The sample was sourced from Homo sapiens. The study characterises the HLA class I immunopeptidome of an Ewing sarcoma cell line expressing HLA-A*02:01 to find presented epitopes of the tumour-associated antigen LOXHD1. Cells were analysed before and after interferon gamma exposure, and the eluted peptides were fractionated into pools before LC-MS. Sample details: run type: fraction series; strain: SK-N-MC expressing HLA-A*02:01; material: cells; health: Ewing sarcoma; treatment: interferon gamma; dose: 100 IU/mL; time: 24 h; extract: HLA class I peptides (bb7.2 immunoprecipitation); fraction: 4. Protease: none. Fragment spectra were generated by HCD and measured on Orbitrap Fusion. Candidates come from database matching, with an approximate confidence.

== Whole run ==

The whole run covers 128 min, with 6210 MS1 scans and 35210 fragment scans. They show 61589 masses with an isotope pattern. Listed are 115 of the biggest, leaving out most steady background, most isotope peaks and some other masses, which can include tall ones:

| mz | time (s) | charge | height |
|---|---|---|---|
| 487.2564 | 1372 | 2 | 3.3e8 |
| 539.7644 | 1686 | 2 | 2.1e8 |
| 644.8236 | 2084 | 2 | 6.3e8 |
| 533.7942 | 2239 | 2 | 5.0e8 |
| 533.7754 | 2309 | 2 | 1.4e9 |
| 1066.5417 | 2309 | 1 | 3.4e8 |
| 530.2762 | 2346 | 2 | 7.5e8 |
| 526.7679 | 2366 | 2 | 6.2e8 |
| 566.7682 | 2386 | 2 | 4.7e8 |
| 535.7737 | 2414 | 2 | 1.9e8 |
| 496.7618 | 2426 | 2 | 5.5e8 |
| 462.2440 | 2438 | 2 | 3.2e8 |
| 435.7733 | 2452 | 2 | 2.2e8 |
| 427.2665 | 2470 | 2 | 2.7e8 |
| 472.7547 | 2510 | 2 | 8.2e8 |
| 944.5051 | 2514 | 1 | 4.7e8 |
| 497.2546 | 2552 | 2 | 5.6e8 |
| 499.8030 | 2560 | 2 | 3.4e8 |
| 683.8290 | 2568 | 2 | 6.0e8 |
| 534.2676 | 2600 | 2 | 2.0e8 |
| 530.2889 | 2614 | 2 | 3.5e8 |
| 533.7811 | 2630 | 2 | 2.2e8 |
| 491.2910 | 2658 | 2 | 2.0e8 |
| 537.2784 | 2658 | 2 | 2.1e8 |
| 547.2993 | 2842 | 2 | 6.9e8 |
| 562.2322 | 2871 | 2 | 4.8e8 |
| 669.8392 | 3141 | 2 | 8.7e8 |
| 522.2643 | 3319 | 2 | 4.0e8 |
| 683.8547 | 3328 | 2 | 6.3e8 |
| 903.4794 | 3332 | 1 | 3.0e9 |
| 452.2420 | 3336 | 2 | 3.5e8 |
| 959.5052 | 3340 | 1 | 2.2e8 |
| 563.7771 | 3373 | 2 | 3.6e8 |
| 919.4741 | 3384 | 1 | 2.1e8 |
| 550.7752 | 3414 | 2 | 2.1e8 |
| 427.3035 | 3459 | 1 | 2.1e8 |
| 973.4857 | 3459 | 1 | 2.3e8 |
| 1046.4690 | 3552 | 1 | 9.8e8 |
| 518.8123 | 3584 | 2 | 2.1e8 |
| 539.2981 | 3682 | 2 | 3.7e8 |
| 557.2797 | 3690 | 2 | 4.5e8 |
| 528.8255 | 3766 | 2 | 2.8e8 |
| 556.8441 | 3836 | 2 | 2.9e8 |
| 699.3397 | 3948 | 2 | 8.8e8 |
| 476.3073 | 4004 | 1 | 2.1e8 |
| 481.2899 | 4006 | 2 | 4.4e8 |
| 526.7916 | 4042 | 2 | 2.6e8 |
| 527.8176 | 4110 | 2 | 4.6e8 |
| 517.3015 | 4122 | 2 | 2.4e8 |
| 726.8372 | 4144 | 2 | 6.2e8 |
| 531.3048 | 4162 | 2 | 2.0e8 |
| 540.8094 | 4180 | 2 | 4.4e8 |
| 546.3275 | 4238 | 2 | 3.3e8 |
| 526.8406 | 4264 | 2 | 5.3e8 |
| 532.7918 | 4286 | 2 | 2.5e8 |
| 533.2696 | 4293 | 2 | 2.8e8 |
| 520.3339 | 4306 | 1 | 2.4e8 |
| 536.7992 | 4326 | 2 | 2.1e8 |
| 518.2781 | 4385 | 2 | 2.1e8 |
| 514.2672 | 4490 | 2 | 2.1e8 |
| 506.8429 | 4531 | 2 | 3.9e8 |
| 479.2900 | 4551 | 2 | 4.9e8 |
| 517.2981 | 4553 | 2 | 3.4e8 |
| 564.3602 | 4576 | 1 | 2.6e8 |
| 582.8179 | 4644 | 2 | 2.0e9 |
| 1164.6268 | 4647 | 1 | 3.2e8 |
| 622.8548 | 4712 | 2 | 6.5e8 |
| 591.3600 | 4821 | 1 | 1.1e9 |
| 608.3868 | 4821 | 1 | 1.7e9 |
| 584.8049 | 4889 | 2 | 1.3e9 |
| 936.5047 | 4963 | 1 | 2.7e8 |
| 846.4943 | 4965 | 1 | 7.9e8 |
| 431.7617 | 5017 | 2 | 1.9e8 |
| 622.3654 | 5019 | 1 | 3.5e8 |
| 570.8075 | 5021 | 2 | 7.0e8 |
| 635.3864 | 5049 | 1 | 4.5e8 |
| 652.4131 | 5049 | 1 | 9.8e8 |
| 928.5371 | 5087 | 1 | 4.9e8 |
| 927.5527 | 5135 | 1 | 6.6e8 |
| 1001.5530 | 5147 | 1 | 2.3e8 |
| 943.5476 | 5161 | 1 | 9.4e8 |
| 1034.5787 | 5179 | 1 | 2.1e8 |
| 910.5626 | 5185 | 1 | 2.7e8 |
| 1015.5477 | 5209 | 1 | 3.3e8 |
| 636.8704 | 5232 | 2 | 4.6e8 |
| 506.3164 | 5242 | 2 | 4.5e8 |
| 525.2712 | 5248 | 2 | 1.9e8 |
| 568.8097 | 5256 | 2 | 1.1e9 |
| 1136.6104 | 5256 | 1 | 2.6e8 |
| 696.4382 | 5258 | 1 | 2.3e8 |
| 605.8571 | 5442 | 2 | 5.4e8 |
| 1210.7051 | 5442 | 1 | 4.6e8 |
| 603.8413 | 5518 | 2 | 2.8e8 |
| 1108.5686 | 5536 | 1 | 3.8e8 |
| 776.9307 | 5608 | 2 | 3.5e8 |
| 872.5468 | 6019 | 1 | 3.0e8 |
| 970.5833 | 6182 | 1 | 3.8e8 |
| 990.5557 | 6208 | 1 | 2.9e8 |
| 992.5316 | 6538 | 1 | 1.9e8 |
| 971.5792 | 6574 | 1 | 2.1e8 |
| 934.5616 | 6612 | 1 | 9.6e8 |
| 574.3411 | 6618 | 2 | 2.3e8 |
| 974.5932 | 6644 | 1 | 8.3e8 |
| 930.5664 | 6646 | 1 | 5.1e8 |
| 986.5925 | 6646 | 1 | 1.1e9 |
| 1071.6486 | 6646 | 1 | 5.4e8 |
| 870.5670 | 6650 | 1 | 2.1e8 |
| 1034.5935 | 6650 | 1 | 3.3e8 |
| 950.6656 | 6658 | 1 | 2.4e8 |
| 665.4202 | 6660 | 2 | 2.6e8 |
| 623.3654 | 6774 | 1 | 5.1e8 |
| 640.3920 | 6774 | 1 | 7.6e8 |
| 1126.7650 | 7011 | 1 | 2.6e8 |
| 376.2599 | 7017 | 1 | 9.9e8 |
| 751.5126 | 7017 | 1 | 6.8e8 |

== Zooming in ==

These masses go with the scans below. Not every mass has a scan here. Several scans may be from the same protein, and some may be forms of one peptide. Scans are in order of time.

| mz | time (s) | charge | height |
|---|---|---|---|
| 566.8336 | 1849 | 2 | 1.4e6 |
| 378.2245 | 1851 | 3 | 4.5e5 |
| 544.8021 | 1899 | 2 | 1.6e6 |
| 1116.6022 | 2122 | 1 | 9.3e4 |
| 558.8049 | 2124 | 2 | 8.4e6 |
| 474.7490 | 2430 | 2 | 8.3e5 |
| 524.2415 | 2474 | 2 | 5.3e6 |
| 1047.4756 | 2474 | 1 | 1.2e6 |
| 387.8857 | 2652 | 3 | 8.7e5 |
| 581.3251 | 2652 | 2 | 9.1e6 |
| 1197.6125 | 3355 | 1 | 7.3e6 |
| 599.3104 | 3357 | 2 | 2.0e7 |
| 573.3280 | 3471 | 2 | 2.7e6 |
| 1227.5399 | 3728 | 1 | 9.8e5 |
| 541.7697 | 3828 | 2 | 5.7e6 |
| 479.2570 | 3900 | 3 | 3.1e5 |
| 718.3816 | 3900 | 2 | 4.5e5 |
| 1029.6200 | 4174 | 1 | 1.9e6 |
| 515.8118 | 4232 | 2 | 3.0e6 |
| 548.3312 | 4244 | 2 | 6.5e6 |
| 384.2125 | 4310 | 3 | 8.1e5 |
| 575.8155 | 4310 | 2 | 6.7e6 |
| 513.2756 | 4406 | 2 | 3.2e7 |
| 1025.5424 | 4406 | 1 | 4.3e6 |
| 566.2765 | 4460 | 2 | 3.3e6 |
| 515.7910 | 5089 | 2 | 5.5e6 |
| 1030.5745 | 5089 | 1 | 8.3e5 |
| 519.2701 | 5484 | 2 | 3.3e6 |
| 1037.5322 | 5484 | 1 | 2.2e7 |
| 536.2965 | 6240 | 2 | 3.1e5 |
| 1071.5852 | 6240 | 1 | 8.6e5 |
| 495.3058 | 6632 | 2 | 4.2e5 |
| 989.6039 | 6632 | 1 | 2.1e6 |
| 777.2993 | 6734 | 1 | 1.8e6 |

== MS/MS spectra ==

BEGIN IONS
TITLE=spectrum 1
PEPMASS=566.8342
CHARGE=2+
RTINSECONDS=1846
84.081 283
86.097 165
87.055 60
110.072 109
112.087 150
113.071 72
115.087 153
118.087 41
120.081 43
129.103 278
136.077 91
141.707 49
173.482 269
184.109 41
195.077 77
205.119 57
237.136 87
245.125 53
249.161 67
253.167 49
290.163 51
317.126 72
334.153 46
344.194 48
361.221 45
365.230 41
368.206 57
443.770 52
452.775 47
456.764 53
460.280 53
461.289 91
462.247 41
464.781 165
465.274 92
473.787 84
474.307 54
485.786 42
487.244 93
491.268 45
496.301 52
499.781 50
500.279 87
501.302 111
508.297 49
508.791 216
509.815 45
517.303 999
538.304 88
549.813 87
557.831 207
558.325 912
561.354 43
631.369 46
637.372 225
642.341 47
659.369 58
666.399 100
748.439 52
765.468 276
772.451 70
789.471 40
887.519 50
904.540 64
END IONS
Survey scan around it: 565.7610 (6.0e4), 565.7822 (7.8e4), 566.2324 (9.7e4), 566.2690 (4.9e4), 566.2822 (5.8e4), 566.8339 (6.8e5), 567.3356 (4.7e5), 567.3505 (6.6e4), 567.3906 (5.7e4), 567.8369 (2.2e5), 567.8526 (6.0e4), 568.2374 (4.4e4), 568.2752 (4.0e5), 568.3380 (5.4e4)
Peaks accounted for: y1 +V (118.087); y2 +S (205.119); y3 +R (361.221); y4 +L (474.307); y5 +Y (637.372); y6 +K (765.468); y7++ +R (461.289); y8++ +P (509.815); b3 +NPR (368.206); b4 +K (496.301); b5 +Y (659.369); b6 +L (772.451); b7++ +R (464.781); b8++ +S (508.297); y3-NH3 (344.194); y6-NH3 (748.439); y7-NH3 (904.540); y7-NH3++ (452.775); y8-NH3++ (501.302); b2-NH3 (195.077); b5-NH3 (642.341); b8-NH3++ (499.781); a1 (87.055); a2 (184.109); a5 (631.369); precursor-H2O++ (557.831); precursor-NH3++ (558.325); int. RKYL (561.354); immonium K-NH3 (84.081); immonium L/I (86.097); immonium R-NH3 (112.087); immonium Y (136.077)
Peptide call: NPRKYLRSV 99%
Source protein: Y-box-binding protein 1 (YBX1, P67809) (or a close relative)

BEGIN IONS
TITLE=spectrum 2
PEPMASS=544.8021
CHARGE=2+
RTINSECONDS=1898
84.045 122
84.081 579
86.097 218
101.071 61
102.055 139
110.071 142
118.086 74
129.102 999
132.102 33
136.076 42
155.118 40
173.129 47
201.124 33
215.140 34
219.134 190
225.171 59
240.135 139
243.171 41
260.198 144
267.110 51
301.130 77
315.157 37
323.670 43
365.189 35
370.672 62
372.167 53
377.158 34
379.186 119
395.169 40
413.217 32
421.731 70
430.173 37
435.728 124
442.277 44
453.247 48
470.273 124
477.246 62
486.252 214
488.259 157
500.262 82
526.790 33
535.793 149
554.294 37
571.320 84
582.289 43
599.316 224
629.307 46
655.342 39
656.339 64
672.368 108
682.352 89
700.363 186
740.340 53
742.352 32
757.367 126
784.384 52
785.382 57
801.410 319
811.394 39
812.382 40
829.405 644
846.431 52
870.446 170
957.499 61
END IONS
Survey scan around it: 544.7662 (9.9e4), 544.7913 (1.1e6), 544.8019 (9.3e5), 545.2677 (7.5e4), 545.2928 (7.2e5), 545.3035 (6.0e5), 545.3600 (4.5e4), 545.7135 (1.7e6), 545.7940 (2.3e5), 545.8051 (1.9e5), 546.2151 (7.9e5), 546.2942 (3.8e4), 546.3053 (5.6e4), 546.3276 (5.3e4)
Peaks accounted for: y1 +L (132.102); y2 +K (260.198); b4 (470.273); b5 +E (599.316); b6 +T (700.363); b7 +E (829.405); b8 +K (957.499); y2-NH3 (243.171); b4-NH3 (453.247); b5-NH3 (582.289); b6-H2O (682.352); b7-H2O (811.394); b7-NH3 (812.382); a4 (442.277); a5 (571.320); a6 (672.368); a7 (801.410); precursor-H2O++ (535.793); immonium E-H2O (84.045); immonium K-NH3 (84.081); immonium L/I (86.097); immonium E (102.055)
Peptide call: RLAEETEKL 99%
Source protein: Kinesin-like protein KIF15 (KIF15, Q9NS87)
Another precursor seems to contribute: KAYHEQLTV (2+, m/z 544.79): y1 (118.086); y2 (219.134); b4 (500.262); b5 (629.307); b6 (757.367); b7 (870.446)

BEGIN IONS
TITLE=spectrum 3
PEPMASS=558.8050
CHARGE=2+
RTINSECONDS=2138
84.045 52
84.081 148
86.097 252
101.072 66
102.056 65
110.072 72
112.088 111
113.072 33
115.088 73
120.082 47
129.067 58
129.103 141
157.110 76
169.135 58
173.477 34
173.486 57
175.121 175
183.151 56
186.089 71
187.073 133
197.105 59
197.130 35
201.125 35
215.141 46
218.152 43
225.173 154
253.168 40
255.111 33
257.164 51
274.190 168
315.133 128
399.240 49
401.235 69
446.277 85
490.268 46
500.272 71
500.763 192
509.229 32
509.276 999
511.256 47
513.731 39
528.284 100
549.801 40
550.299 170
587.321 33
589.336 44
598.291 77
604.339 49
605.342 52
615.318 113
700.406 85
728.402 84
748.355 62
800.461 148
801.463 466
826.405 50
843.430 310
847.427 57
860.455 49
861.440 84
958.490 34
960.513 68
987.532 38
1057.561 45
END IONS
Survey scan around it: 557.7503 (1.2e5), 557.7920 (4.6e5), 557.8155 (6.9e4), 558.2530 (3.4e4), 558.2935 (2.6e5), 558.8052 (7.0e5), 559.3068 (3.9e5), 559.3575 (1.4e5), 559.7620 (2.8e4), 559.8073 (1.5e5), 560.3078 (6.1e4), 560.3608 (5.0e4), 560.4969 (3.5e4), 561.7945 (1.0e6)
Peaks accounted for: y2 +RV (274.190); y5 +SID (589.336); y7 +EE (847.427); y8 +I (960.513); b3 +RIE (399.240); b4 +E (528.284); b5 +S (615.318); b6 +I (728.402); b7 +D (843.430); b8++ +R (500.272); y2-NH3 (257.164); b2-NH3 (253.168); b4-NH3 (511.256); b5-NH3 (598.291); b7-NH3 (826.405); a5 (587.321); a6 (700.406); precursor-H2O++ (549.801); precursor-NH3++ (550.299); immonium E-H2O (84.045); immonium L/I (86.097); immonium E (102.056); immonium R-NH3 (112.088)
Peptide call: RIEESIDRV 99%
Source protein: DNA replication licensing factor MCM6 (MCM6, Q14566)

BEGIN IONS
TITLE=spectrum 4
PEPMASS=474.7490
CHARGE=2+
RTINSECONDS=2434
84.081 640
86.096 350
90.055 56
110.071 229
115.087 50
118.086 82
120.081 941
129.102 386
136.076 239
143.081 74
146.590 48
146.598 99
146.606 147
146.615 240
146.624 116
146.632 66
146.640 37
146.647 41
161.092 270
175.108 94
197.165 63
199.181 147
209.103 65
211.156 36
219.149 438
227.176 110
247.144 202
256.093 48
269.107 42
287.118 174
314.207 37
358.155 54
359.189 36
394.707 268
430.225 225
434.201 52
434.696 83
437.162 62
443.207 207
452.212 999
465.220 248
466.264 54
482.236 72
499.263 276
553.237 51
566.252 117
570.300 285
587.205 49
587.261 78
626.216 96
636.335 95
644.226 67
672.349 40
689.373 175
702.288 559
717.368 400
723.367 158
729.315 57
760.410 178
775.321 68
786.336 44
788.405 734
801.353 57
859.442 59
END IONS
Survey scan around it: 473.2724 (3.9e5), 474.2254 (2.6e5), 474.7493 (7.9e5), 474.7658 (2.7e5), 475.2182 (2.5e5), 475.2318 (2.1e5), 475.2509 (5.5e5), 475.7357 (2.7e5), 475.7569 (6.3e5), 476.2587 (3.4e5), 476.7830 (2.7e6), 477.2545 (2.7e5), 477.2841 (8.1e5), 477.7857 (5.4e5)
Peaks accounted for: y1 +A (90.055); y2 +A (161.092); b4 (499.263); b5 +A (570.300); b6 +F (717.368); b6++ (359.189); b7 +A (788.405); b7++ (394.707); b8 +A (859.442); b8++ (430.225); y2-H2O (143.081); b4-NH3 (482.236); a6 (689.373); a7 (760.410); immonium F (120.081)
Peptide call: RVQDAFAAA 85%; alternatively other 15%
Source protein: Large neutral amino acids transporter small subunit 1 (SLC7A5, Q01650)

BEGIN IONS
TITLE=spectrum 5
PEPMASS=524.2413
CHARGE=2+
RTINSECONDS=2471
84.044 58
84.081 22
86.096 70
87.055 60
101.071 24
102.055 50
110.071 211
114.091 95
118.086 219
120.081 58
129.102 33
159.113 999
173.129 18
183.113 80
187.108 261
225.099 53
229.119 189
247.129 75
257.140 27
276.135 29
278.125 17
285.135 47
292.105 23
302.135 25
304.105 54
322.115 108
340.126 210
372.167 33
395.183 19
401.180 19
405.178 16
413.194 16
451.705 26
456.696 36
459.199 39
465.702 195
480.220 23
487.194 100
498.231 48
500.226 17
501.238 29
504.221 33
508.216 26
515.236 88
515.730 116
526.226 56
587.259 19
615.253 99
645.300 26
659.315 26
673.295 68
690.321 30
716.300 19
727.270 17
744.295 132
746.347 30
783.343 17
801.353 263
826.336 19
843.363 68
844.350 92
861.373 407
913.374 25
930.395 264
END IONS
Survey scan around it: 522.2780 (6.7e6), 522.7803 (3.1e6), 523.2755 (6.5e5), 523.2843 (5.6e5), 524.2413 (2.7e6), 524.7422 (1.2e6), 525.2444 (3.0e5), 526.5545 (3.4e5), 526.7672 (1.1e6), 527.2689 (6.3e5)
Peaks accounted for: y1 +V (118.086); y2 +E (247.129); y5 +HFQ (659.315); y6 +S (746.347); y7 +D (861.373); b2 +SV (187.108); b3 +D (302.135); b5 +SH (526.226); b6 +F (673.295); b7 +Q (801.353); b7++ (401.180); b8 +E (930.395); b8++ (465.702); y2-H2O (229.119); y7-H2O (843.363); y7-NH3 (844.350); b5-H2O (508.216); b7-H2O (783.343); b8-NH3 (913.374); b8-H2O++ (456.696); a2 (159.113); a5 (498.231); a6 (645.300); precursor-H2O++ (515.236); precursor-NH3++ (515.730); int. SH (225.099); int. HF-CO (257.140); int. FQ (276.135); int. HF (285.135); int. DSH-H2O (322.115); int. DSH (340.126); int. SHF (372.167); int. FQE (405.178); int. HFQ (413.194); int. DSHF (487.194); int. SHFQ (500.226); immonium E-H2O (84.044); immonium Q (101.071); immonium E (102.055); immonium H (110.071); immonium F (120.081)
Peptide call: SVDSHFQEV 99%
Source protein: N-glycosylase/DNA lyase (OGG1, O15527)

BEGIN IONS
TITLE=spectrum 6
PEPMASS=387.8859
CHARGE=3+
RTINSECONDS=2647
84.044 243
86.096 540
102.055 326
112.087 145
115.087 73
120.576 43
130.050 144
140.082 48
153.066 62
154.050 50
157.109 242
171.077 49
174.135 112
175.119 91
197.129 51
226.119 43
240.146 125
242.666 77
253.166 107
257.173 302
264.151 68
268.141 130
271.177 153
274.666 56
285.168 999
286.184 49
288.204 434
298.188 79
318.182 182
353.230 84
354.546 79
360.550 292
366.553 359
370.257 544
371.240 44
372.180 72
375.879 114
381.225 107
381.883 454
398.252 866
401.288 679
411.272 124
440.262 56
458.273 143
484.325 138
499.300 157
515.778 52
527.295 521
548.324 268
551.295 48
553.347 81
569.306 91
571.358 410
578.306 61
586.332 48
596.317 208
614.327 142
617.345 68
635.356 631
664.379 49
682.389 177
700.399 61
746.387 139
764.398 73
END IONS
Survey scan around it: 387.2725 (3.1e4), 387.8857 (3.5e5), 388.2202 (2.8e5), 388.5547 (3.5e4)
Peaks accounted for: y2 +RL (288.204); y3 +I (401.288); y4 +M(+15.99) (548.324); y4++ (274.666); y5 +S (635.356); y5++ (318.182); y6 +E (764.398); b2 +RQ (285.168); b3 +L (398.252); b4 +E (527.295); b4++ (264.151); b5 +S (614.327); b8++ +M(+15.99)IR (515.778); y2-NH3 (271.177); y4-CH4SO (484.325); y4-CH4SO++ (242.666); y5-CH4SO (571.358); y5-H2O (617.345); y5-CH4SO++ (286.184); y6-CH4SO (700.399); y6-H2O (746.387); b2-NH3 (268.141); b3-NH3 (381.225); b5-H2O (596.317); b6-H2O++ (372.180); a2 (257.173); a3 (370.257); a4 (499.300); a5 (586.332); precursor-CH4SO+++ (366.553); precursor-H2O+++ (381.883); immonium E-H2O (84.044); immonium L/I (86.096); immonium E (102.055); immonium R-NH3 (112.087)
Peptide call: RQLESM(+15.99)IRL 99%
Source protein: DNA replication licensing factor MCM6 (MCM6, Q14566)

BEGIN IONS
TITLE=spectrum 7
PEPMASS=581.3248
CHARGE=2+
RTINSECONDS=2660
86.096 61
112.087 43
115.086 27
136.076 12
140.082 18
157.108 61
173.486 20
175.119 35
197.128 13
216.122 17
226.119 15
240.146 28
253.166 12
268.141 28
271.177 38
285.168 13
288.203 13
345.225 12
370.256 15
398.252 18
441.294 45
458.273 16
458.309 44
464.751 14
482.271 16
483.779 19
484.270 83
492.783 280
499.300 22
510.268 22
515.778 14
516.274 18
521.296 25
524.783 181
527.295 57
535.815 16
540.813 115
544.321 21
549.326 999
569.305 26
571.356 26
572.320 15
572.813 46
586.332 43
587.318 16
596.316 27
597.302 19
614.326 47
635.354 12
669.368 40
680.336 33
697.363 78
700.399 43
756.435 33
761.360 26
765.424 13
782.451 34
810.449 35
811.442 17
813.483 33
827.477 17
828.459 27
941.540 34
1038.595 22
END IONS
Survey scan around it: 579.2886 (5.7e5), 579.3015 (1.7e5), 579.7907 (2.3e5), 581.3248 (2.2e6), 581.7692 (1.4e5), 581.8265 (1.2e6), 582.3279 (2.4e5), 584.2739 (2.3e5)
Same neutral mass as scan 6, at another charge and at about the same time. Shared peaks include scan 6's b2, b3, b4, b5, b8++, y2 and y5.
Peaks accounted for: y2 +RL (288.203); y5 +SM(+15.99)I (635.354); b2 +RQ (285.168); b3 +L (398.252); b4 +E (527.295); b5 +S (614.326); b6 +M(+15.99) (761.360); b8++ +IR (515.778); y2-NH3 (271.177); y5-CH4SO (571.356); y6-CH4SO (700.399); y7-CH4SO (813.483); y8-CH4SO (941.540); b2-NH3 (268.141); b4-NH3 (510.268); b5-H2O (596.316); b5-NH3 (597.302); b6-CH4SO (697.363); b7-CH4SO (810.449); a3 (370.256); a4 (499.300); a5 (586.332); precursor-CH4SO++ (549.326); precursor-H2O++ (572.320); precursor-NH3++ (572.813); immonium L/I (86.096); immonium R-NH3 (112.087)
Peptide call: RQLESM(+15.99)IRL 90%
Source protein: DNA replication licensing factor MCM6 (MCM6, Q14566)

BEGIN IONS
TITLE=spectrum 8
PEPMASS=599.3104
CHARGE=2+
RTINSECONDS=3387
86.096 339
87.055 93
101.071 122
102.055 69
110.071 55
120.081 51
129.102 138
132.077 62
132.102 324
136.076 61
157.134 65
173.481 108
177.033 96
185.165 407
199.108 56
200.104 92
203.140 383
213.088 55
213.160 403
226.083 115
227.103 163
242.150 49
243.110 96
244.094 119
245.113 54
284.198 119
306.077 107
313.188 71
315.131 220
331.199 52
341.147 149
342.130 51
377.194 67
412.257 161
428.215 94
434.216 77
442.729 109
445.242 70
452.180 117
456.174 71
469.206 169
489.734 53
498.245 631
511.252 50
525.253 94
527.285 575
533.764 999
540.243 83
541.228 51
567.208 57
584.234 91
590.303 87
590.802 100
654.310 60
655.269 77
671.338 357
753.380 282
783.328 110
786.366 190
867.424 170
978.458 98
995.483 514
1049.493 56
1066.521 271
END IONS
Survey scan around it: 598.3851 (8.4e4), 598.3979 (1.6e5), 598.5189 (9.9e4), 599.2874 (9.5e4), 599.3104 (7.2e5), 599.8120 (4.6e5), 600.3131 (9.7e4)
Peaks accounted for: y1 +L (132.102); y2 +A (203.140); y3 +Q (331.199); y4 +N (445.242); y6 +PE (671.338); y7 +D (786.366); b2 +VL (213.160); b3 +A (284.198); b4 +Q (412.257); b5 +D (527.285); b7 +PE (753.380); b8 +N (867.424); b9 +Q (995.483); b10 +A (1066.521); y3-H2O (313.188); y4-NH3 (428.215); y6-NH3 (654.310); b9-NH3 (978.458); b10-NH3 (1049.493); a2 (185.165); precursor-H2O++ (590.303); precursor-NH3++ (590.802); int. PE-CO (199.108); int. AQ (200.104); int. DP (213.088); int. PE (227.103); int. NQ (243.110); int. QD (244.094); int. AQD (315.131); int. QDP (341.147); int. DPE (342.130); int. DPEN (456.174); int. PENQ (469.206); int. PENQA (540.243); immonium L/I (86.096); immonium N (87.055); immonium Q (101.071); immonium E (102.055)
Peptide call: VLAQDPENQAL 99%
Source protein: Ribonuclease P protein subunit p21 (RPP21, Q9H633)

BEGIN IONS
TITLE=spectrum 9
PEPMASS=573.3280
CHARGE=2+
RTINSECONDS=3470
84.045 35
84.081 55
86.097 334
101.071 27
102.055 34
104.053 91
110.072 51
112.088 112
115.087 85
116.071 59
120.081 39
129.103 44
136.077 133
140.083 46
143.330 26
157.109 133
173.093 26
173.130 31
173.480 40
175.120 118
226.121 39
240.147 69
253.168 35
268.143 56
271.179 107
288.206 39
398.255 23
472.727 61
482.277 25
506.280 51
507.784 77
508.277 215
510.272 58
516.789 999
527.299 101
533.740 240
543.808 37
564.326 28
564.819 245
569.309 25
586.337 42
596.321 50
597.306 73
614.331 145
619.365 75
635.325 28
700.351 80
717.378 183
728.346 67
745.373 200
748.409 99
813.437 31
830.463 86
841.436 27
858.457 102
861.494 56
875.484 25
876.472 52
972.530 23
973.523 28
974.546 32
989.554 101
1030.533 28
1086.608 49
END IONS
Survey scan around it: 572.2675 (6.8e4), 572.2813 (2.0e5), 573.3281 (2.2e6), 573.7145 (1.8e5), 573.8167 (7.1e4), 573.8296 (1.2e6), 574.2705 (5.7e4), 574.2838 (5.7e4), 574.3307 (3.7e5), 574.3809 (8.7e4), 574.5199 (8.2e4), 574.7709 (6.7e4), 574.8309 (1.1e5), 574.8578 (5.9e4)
Against scan 7, the neutral mass is about 15.99 Da lighter. Shared peaks include that scan's b3, b4, b5 and y2. Shifted by that mass, divided by the ion's charge: that scan's b6 to 745.373, b8++ to 507.784, y5 to 619.365.
Peaks accounted for: y2 +RL (288.206); y5 +SMI (619.365); y6 +E (748.409); y7 +L (861.494); y8 +Q (989.554); b3 +RQL (398.255); b4 +E (527.299); b5 +S (614.331); b6 +M (745.373); b7 +I (858.457); b8++ +R (507.784); y2-NH3 (271.179); y8-NH3 (972.530); b2-NH3 (268.143); b4-NH3 (510.272); b5-H2O (596.321); b5-NH3 (597.306); b6-NH3 (728.346); b7-NH3 (841.436); a5 (586.337); a6 (717.378); a7 (830.463); precursor-H2O++ (564.326); precursor-NH3++ (564.819); immonium E-H2O (84.045); immonium L/I (86.097); immonium Q (101.071); immonium E (102.055); immonium M (104.053); immonium R-NH3 (112.088)
Peptide call: RQLESMIRL 99%
Source protein: DNA replication licensing factor MCM6 (MCM6, Q14566)

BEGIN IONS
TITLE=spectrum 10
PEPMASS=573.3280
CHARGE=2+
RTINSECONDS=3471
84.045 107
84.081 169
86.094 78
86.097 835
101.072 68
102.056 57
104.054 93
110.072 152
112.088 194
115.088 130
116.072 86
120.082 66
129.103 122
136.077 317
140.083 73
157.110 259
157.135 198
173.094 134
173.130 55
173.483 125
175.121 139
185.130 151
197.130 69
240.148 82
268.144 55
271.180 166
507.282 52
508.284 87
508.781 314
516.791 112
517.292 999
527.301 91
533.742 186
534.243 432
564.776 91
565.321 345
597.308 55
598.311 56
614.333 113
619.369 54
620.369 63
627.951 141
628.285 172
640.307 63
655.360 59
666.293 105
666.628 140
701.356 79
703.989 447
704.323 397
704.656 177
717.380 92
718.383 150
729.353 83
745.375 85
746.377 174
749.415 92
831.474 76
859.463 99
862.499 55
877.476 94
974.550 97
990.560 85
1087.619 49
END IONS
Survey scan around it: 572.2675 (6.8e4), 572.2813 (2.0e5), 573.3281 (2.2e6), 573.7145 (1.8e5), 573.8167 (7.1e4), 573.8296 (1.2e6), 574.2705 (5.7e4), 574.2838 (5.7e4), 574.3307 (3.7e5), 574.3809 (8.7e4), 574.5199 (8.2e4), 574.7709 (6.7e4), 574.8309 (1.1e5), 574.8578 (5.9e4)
Same precursor as scan 9 and at about the same time. Recurring here: scan 9's b4, b5, b6 and y5.
Peaks accounted for: y5 (619.369); b4 (527.301); b5 +S (614.333); b6 +M (745.375); y2-NH3 (271.180); b2-NH3 (268.144); b5-NH3 (597.308); immonium E-H2O (84.045); immonium L/I (86.097); immonium Q (101.072); immonium E (102.056); immonium M (104.054); immonium R-NH3 (112.088)
Peptide call: RQLESMIRL 90%
Source protein: DNA replication licensing factor MCM6 (MCM6, Q14566)

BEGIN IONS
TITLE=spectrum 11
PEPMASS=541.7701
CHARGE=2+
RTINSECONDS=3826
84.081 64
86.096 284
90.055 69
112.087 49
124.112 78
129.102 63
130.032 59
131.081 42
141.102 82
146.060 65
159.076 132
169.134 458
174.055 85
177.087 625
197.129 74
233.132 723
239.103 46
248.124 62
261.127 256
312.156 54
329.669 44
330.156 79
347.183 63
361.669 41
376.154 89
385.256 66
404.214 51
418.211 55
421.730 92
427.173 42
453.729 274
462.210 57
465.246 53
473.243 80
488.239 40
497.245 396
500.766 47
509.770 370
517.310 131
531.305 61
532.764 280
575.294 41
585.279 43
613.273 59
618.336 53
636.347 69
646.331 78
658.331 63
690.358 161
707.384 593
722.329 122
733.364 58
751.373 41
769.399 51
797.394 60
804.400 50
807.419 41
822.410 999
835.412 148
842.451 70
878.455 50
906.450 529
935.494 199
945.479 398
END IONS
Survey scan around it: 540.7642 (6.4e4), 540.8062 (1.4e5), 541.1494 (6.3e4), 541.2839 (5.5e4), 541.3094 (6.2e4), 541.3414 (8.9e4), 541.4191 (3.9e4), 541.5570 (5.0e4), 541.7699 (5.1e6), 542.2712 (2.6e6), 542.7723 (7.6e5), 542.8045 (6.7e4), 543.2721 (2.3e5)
Peaks accounted for: none
Peptide call: not identified

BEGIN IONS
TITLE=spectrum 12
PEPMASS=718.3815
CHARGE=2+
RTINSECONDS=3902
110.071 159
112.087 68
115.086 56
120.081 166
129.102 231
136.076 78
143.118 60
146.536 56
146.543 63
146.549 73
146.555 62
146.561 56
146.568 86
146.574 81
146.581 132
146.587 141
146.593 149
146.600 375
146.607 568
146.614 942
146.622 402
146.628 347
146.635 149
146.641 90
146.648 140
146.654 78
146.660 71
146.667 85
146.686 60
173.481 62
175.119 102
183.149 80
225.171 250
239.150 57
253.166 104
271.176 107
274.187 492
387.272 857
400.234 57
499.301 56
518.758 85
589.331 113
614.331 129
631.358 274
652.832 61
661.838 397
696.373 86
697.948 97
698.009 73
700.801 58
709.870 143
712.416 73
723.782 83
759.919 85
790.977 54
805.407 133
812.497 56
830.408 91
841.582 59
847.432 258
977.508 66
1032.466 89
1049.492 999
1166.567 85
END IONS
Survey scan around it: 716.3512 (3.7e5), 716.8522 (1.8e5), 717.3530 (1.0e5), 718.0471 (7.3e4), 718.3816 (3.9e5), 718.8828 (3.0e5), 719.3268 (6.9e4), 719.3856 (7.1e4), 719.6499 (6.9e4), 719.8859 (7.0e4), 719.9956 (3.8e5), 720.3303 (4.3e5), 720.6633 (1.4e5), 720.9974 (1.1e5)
Peaks accounted for: y3 +VRL (387.272); y5 +SD (589.331); y7 +TD (805.407); y10 +FVD (1166.567); b5 (631.358); b7 +TD (847.432); b9 +SD (1049.492); b11++ +VR (652.832); y2-NH3 (271.176); b2-NH3 (253.166); b3-NH3 (400.234); b4-NH3 (499.301); b5-NH3 (614.331); b7-NH3 (830.408); b9-NH3 (1032.466); precursor-NH3++ (709.870); immonium R-NH3 (112.087); immonium F (120.081)
Peptide call: RLFVDTDSDVRL 90%
Source protein: Uridine-cytidine kinase 1 (UCK1, Q9HA47)

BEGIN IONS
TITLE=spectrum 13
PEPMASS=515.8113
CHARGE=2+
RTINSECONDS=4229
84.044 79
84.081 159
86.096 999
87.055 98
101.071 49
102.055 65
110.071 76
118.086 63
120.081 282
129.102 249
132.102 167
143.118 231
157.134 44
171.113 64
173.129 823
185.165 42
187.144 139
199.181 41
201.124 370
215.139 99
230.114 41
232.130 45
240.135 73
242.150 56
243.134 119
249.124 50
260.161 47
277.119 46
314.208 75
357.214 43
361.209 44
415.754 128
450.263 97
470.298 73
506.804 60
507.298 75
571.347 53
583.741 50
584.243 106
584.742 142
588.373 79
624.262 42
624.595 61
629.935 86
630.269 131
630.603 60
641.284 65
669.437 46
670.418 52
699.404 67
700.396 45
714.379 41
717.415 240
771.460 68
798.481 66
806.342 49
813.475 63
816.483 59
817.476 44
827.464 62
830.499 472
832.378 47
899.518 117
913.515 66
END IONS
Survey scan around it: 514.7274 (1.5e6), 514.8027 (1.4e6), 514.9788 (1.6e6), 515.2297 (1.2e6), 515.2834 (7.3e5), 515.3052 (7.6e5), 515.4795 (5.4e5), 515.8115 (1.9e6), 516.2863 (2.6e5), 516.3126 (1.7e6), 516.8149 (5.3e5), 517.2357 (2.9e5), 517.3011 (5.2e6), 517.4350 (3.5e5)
Peaks accounted for: y1 +L (132.102); y2 +Q (260.161); y3 +T (361.209); y5 +KV (588.373); y6 +E (717.415); y7 +I (830.499); y7++ (415.754); b2 +SL (201.124); b3 +I (314.208); b5 +EK (571.347); b6 +V (670.418); b7 +T (771.460); b8 +Q (899.518); b8++ (450.263); y2-H2O (242.150); y2-NH3 (243.134); y6-H2O (699.404); y7-NH3 (813.475); a2 (173.129); precursor-H2O++ (506.804); precursor-NH3++ (507.298); int. TQ (230.114); int. EKV (357.214); int. IEKV (470.298); immonium E-H2O (84.044); immonium K-NH3 (84.081); immonium L/I (86.096); immonium Q (101.071); immonium E (102.055)
Peptide call: SLIEKVTQL 99%
Source protein: Kinesin-like protein KIF15 (KIF15, Q9NS87)

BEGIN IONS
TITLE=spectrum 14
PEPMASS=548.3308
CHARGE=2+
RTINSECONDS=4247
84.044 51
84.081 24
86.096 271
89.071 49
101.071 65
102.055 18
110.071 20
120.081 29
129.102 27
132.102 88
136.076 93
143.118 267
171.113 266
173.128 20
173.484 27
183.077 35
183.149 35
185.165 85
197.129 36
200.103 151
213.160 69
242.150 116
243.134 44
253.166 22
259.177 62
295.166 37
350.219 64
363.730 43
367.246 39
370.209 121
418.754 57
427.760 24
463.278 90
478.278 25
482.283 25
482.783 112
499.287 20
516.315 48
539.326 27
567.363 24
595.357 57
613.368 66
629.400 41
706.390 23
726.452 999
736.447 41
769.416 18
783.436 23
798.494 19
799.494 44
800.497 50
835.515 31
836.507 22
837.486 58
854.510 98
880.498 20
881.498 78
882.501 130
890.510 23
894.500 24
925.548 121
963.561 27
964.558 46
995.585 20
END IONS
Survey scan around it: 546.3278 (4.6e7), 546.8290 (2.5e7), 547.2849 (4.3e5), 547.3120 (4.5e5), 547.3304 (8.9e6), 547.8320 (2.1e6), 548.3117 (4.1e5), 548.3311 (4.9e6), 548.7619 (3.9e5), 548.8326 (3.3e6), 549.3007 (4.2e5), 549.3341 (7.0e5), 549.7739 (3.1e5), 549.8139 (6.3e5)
Peaks accounted for: y1 +L (132.102); y4 +RVE (516.315); y5 +L (629.400); y6 +P (726.452); y6++ (363.730); y7 +Q (854.510); y7++ (427.760); y8 +A (925.548); y8++ (463.278); b2 +GL (171.113); b3 +A (242.150); b4 +Q (370.209); b7 +PLR (736.447); b8 +V (835.515); b9 +E (964.558); b9++ (482.783); y2-H2O (243.134); y4-NH3 (499.287); y7-H2O (836.507); y7-NH3 (837.486); y7-H2O++ (418.754); a2 (143.118); precursor-H2O++ (539.326); int. AQ (200.103); int. PLR (367.246); int. PLRVE (595.357); immonium E-H2O (84.044); immonium L/I (86.096); immonium Q (101.071); immonium E (102.055)
Peptide call: GLAQPLRVEL 99%
Source protein: IgG receptor FcRn large subunit p51 (FCGRT, P55899)

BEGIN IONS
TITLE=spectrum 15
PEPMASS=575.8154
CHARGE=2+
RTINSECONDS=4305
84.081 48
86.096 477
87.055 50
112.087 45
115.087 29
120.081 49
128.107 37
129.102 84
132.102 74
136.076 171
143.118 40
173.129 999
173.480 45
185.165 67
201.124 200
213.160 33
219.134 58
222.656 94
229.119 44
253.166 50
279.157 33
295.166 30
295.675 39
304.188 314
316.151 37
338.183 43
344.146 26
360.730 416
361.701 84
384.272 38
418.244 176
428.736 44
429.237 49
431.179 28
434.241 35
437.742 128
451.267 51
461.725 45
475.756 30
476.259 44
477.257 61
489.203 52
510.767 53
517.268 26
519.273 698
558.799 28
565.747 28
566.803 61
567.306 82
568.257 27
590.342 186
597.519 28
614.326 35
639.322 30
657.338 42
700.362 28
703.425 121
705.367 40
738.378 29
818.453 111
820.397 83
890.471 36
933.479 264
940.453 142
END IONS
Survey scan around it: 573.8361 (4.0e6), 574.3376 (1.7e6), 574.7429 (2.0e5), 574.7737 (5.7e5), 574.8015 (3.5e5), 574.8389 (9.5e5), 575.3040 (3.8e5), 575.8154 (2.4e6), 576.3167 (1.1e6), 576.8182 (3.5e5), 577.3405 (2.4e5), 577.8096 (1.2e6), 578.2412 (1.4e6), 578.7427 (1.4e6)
Peaks accounted for: y1 +L (132.102); y2 +Y (295.166); y3 +R (451.267); y4++ +R (304.188); y5++ +I (360.730); y6++ +D (418.244); y7++ +D (475.756); b2 +SL (201.124); b3 +D (316.151); b4 +D (431.179); b6 +IR (700.362); b7++ +R (428.736); y3-NH3 (434.241); y4-NH3 (590.342); y4-NH3++ (295.675); y5-NH3 (703.425); y6-NH3 (818.453); y7-NH3 (933.479); a2 (173.129); precursor-NH3++ (567.306); int. LD (229.119); int. LDD (344.146); immonium L/I (86.096); immonium R-NH3 (112.087); immonium Y (136.076)
Peptide call: SLDDIRRYL 99%
Source protein: DNA replication licensing factor MCM6 (MCM6, Q14566)

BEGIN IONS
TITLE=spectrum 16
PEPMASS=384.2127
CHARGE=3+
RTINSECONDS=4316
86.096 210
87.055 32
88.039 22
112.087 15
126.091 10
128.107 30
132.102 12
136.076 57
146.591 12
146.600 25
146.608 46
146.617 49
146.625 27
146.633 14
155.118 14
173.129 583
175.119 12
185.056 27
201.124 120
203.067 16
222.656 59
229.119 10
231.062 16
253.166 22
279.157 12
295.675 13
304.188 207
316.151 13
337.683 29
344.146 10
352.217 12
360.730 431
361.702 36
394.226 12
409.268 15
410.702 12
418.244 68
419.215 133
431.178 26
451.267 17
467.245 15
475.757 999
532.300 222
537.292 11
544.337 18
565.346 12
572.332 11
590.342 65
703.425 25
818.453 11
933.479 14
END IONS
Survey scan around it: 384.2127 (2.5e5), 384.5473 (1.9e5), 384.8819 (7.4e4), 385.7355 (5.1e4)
The same neutral mass as scan 15, at another charge and at about the same time. Recurring here: that scan's b3, b4, y1, y3, y4++, y5++, y6++ and y7++.
Peaks accounted for: y1 +L (132.102); y3 +RY (451.267); y4++ +R (304.188); y5++ +I (360.730); y6++ +D (418.244); y7++ +D (475.757); y8++ +L (532.300); b2 +SL (201.124); b3 +D (316.151); b4 +D (431.178); y4-NH3 (590.342); y4-NH3++ (295.675); y5-NH3 (703.425); y5-NH3++ (352.217); y6-NH3 (818.453); y7-NH3 (933.479); y7-NH3++ (467.245); a2 (173.129); int. DD-CO (203.067); int. LD (229.119); int. DD (231.062); int. LDD (344.146); immonium L/I (86.096); immonium D (88.039); immonium R-NH3 (112.087); immonium Y (136.076)
Peptide call: SLDDIRRYL 99%
Source protein: DNA replication licensing factor MCM6 (MCM6, Q14566)

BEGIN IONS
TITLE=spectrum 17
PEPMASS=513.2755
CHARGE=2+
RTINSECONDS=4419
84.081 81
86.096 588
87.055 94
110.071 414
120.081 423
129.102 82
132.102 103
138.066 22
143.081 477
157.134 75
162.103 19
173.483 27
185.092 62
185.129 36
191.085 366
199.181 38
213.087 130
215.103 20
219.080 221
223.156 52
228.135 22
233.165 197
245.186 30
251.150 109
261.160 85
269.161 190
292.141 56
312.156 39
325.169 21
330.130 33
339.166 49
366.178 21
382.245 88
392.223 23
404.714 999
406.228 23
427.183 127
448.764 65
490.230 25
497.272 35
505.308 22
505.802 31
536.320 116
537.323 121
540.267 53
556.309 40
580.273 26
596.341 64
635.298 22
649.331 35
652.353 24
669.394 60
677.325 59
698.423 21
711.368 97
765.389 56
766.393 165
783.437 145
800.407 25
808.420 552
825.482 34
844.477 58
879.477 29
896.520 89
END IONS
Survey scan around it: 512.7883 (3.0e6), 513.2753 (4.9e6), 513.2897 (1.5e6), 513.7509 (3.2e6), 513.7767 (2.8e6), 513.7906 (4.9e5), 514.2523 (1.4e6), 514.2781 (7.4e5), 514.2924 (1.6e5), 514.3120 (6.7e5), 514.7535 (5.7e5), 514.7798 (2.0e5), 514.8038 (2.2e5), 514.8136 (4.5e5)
Peaks accounted for: y1 +L (132.102); y2 +L (245.186); y3 +H (382.245); y5 +PG (536.320); y7 +ND (765.389); b2 +FL (261.160); b4 +ND (490.230); a2 (233.165); int. PGH (292.141); immonium L/I (86.096); immonium N (87.055); immonium H (110.071); immonium F (120.081)
Peptide call: FLNDPGHLL 99%
Source protein: Ribonuclease P protein subunit p21 (RPP21, Q9H633)
Another precursor seems to contribute: SMPDVDLHL (2+, m/z 513.75): b2 (219.080); y2 (269.161); y4 (497.272); y5 (596.341); y6 (711.368); y7 (808.420)

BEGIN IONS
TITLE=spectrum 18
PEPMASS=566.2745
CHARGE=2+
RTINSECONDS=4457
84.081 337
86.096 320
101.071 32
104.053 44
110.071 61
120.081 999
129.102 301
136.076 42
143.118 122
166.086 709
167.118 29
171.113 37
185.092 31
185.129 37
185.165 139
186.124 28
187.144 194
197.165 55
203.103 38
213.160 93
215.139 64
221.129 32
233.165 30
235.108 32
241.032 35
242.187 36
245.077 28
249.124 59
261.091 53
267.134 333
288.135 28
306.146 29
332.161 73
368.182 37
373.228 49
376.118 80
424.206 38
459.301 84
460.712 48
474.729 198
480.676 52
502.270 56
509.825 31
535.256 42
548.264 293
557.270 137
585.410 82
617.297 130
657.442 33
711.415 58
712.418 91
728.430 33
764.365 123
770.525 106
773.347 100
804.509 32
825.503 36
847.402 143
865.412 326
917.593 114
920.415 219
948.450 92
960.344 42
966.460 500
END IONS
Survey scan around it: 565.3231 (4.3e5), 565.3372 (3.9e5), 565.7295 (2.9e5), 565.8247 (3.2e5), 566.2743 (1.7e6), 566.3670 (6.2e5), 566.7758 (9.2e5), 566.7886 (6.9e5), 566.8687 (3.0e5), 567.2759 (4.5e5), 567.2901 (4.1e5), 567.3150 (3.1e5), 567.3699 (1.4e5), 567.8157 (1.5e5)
Peaks accounted for: y1 +F (166.086); y2 +T (267.134); y3 +T (368.182); b2 +KI (242.187); b3 +M (373.228); b4 +E (502.270); b5 +D (617.297); b6 +F (764.365); b7 +T (865.412); b8 +T (966.460); y2-H2O (249.124); b7-H2O (847.402); b7-H2O++ (424.206); b8-H2O (948.450); b8-H2O++ (474.729); precursor-H2O++ (557.270); int. TT-H2O (185.092); int. TT (203.103); int. ED (245.077); int. ME (261.091); int. MED (376.118); immonium K-NH3 (84.081); immonium L/I (86.096); immonium M (104.053); immonium F (120.081)
Peptide call: KIMEDFTTF 99%
Source protein: Probable ATP-dependent RNA helicase DDX60 (DDX60, Q8IY21)

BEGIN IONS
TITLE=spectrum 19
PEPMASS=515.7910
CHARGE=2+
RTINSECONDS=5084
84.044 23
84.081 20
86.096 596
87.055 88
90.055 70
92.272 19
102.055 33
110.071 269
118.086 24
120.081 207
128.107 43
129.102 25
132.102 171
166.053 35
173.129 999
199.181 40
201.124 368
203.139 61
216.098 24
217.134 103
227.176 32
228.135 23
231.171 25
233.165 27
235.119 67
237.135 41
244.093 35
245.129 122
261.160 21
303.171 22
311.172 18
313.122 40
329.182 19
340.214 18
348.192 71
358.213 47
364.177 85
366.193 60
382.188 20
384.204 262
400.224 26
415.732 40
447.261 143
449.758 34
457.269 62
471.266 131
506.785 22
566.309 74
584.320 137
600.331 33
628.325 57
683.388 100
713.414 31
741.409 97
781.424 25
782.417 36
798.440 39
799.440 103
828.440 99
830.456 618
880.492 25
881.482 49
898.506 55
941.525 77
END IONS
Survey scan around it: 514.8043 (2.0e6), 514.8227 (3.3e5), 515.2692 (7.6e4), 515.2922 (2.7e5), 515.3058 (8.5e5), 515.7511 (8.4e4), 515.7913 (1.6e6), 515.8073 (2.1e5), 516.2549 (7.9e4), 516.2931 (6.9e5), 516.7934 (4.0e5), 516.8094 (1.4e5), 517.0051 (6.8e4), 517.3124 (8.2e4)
Peaks accounted for: y1 +A (90.055); y2 +L (203.139); y6 (683.388); y7 +F (830.456); y7++ (415.732); b2 +SL (201.124); b3 +F (348.192); b4 +V (447.261); b5 +H (584.320); b7 +PF (828.440); b8 +L (941.525); b8++ (471.266); b5-H2O (566.309); a2 (173.129); precursor-H2O++ (506.785); int. PF-CO (217.134); int. LF-CO (233.165); int. HP (235.119); int. VH (237.135); int. PF (245.129); int. LF (261.160); int. PFL (358.213); int. HPF (382.188); int. FVH (384.204); immonium L/I (86.096); immonium H (110.071); immonium F (120.081)
Peptide call: SLFVHPFLA 99%
Source protein: Ubiquitin conjugation factor E4 A (UBE4A, Q14139)

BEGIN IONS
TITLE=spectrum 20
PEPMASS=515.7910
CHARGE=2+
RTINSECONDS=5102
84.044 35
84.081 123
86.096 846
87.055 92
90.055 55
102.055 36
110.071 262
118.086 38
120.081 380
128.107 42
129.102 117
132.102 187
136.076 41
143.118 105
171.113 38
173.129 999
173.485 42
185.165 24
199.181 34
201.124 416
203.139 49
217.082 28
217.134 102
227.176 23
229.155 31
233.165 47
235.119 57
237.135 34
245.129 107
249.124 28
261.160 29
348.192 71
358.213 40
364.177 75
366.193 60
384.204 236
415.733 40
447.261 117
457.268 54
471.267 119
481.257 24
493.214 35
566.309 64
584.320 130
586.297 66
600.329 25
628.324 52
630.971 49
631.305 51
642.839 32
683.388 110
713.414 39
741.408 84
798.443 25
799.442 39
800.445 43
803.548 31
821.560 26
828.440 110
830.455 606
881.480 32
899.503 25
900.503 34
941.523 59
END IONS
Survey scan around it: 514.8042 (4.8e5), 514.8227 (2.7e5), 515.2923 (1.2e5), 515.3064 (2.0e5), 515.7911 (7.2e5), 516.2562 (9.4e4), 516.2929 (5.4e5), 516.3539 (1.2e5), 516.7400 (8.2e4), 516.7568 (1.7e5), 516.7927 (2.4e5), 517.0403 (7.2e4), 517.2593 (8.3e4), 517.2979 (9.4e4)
The same precursor as scan 19 and at about the same time. The peaks in common include scan 19's b7, b8, b8++, y1, y2, y6, y7 and y7++.
Peaks accounted for: y1 +A (90.055); y2 +L (203.139); y6 (683.388); y7 +F (830.455); y7++ (415.733); b2 +SL (201.124); b3 +F (348.192); b4 +V (447.261); b5 +H (584.320); b7 +PF (828.440); b8 +L (941.523); b8++ (471.267); b5-H2O (566.309); a2 (173.129); a7 (800.445); int. PF-CO (217.134); int. LF-CO (233.165); int. HP (235.119); int. VH (237.135); int. PF (245.129); int. LF (261.160); int. PFL (358.213); int. FVH (384.204); int. FVHP (481.257); immonium L/I (86.096); immonium H (110.071); immonium F (120.081)
Peptide call: SLFVHPFLA 99%
Source protein: Ubiquitin conjugation factor E4 A (UBE4A, Q14139)

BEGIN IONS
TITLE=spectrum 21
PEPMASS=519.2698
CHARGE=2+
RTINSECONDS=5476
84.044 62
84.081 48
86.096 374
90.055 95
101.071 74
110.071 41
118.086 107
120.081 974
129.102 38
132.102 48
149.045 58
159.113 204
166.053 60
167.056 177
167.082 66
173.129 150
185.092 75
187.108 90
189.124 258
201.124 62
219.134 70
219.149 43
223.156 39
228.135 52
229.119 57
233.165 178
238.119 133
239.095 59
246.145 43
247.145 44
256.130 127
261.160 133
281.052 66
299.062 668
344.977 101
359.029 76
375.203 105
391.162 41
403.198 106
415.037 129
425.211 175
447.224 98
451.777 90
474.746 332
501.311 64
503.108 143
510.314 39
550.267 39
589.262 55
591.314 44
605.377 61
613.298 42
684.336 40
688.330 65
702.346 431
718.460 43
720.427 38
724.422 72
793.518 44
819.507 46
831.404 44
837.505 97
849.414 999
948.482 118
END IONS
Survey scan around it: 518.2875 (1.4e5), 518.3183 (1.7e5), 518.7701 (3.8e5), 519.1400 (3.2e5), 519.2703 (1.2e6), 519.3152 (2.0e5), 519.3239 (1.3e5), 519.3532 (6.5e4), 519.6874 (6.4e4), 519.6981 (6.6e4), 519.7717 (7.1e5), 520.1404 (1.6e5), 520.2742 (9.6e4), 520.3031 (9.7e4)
Peaks accounted for: y1 +A (90.055); y2 +V (189.124); y6 (591.314); b2 +FL (261.160); b4 +AD (447.224); b7 +PSA (702.346); b8 +F (849.414); b9 +V (948.482); y7-H2O (688.330); b6-H2O (613.298); b7-H2O (684.336); b8-H2O (831.404); a2 (233.165); int. PS-H2O (167.082); int. PS (185.092); int. FV-CO (219.149); int. PSA-H2O (238.119); int. FV (247.145); int. PSA (256.130); int. PSAF (403.198); immonium L/I (86.096); immonium F (120.081)
Peptide call: FLADPSAFVA 99%
Source protein: Large ribosomal subunit protein uL10 (RPLP0, P05388) (or a close relative)

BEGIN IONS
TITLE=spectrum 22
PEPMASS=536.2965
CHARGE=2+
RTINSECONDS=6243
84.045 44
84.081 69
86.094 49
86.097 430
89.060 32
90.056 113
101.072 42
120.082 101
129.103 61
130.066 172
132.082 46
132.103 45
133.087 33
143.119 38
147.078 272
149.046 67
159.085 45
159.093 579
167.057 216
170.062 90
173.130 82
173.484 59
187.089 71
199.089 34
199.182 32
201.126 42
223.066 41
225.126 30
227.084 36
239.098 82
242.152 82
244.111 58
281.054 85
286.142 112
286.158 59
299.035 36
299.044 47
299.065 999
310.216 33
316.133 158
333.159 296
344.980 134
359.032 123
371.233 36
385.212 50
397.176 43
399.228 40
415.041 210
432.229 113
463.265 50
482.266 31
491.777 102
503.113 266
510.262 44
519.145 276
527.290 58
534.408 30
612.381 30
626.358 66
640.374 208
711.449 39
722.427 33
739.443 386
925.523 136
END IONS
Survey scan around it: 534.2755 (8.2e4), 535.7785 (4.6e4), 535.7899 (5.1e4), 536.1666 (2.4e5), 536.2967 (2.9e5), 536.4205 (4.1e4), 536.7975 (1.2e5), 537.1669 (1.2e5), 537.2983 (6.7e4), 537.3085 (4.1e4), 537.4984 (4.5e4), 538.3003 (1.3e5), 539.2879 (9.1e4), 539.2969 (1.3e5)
Peaks accounted for: y1 +A (90.056); y2 +G (147.078); y3 +W (333.159); y4 +V (432.229); b2 +IQ (242.152); b5 +LDG (527.290); b6 +L (640.374); b7 +V (739.443); b8 +W (925.523); b2-NH3 (225.126); b5-NH3 (510.262); a6 (612.381); a7 (711.449); int. LDG (286.142); int. DGLV (385.212); int. LDGL (399.228); immonium Q-NH3 (84.045); immonium L/I (86.097); immonium Q (101.072); immonium W (159.093)
Peptide call: IQLDGLVWGA 99%
Source protein: Elongation factor 1-delta (EEF1D, P29692)

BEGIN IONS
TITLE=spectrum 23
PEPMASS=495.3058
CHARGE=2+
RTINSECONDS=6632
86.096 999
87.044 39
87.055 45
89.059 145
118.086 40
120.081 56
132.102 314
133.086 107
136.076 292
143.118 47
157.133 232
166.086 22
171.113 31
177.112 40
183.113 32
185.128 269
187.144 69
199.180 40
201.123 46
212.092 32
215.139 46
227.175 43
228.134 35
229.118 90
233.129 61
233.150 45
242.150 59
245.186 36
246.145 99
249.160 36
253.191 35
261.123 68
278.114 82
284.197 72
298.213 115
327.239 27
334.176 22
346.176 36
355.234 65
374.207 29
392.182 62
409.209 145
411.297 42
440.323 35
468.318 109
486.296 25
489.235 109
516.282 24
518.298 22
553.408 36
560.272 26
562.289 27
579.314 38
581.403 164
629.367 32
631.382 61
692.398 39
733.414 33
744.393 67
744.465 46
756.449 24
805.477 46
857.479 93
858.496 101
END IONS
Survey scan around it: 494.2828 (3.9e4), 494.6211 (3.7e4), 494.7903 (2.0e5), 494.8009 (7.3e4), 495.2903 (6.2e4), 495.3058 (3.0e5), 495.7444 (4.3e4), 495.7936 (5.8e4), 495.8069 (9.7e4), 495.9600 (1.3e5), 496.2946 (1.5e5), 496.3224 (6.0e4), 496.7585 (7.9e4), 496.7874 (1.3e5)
Peaks accounted for: y1 +L (132.102); y2 +N (246.145); y3 +Y (409.209); y5 +GI (579.314); y6 +L (692.398); y7 +L (805.477); b2 +AL (185.128); b3 +L (298.213); b4 +L (411.297); b5 +G (468.318); b6 +I (581.403); b7 +Y (744.465); y2-H2O (228.134); y2-NH3 (229.118); y3-NH3 (392.182); y5-NH3 (562.289); a2 (157.133); a5 (440.323); a6 (553.408); precursor-H2O++ (486.296); int. LG-CO (143.118); int. LG (171.113); int. LL-CO (199.180); int. LL (227.175); int. YN (278.114); int. LLG (284.197); int. GIY (334.176); immonium L/I (86.096); immonium N (87.055); immonium Y (136.076)
Peptide call: ALLLGIYNL 99%
Source protein: Hyccin 2 (HYCC2, Q8IXS8)

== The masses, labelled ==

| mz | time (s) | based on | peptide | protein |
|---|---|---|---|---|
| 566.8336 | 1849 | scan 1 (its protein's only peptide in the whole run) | NPRKYLRSV | YBX1 (or a close relative) (rests on one peptide) |
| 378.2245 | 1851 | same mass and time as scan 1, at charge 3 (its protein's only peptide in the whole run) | NPRKYLRSV | YBX1 (or a close relative) (rests on one peptide) |
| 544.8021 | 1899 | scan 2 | RLAEETEKL | KIF15 |
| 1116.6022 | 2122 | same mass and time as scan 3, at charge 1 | RIEESIDRV | MCM6 |
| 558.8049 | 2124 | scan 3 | RIEESIDRV | MCM6 |
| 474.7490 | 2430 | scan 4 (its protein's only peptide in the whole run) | RVQDAFAAA | SLC7A5 (rests on one peptide) |
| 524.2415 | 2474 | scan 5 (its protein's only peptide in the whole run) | SVDSHFQEV | OGG1 (rests on one peptide) |
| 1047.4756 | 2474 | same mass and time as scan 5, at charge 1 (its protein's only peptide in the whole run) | SVDSHFQEV | OGG1 (rests on one peptide) |
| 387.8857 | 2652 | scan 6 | RQLESM(+15.99)IRL | MCM6 |
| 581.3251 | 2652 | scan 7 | RQLESM(+15.99)IRL | MCM6 |
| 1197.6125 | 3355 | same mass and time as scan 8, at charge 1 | VLAQDPENQAL | RPP21 |
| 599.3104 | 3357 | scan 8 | VLAQDPENQAL | RPP21 |
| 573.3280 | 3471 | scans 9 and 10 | RQLESMIRL | MCM6 |
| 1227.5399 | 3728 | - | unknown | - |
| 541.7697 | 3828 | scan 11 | unknown | - |
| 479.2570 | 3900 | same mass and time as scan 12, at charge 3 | RLFVDTDSDVRL | UCK1 |
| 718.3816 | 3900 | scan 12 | RLFVDTDSDVRL | UCK1 |
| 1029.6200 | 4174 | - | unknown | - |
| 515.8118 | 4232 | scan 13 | SLIEKVTQL | KIF15 |
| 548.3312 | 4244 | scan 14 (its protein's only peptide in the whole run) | GLAQPLRVEL | FCGRT (rests on one peptide) |
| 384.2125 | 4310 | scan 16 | SLDDIRRYL | MCM6 |
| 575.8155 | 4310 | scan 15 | SLDDIRRYL | MCM6 |
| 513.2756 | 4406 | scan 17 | FLNDPGHLL | RPP21 |
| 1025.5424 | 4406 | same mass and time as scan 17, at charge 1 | FLNDPGHLL | RPP21 |
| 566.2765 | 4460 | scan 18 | KIMEDFTTF | DDX60 |
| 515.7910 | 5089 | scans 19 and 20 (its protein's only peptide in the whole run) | SLFVHPFLA | UBE4A (rests on one peptide) |
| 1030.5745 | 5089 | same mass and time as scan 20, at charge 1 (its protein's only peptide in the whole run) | SLFVHPFLA | UBE4A (rests on one peptide) |
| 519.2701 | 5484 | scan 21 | FLADPSAFVA | RPLP0 (or a close relative) |
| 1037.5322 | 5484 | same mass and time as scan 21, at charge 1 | FLADPSAFVA | RPLP0 (or a close relative) |
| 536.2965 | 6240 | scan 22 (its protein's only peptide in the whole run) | IQLDGLVWGA | EEF1D (rests on one peptide) |
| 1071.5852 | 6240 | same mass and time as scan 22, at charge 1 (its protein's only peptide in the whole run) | IQLDGLVWGA | EEF1D (rests on one peptide) |
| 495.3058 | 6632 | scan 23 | ALLLGIYNL | HYCC2 |
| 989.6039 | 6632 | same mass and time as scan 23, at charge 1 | ALLLGIYNL | HYCC2 |
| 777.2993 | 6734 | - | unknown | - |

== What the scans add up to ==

- Scans 2 and 13: 2 peptides of Kinesin-like protein KIF15 (KIF15, Q9NS87). These scans cover residues 434-442 and 1365-1373 of its 1388 residues.
- Scans 3, 6, 7, 9, 10, 15 and 16: 3 peptides of DNA replication licensing factor MCM6 (MCM6, Q14566). These scans cover residues 558-566, 568-576 and 619-627 of its 821 residues.
- Scans 8 and 17: 2 peptides of Ribonuclease P protein subunit p21 (RPP21, Q9H633). These scans cover residues 24-34 and 101-109 of its 154 residues.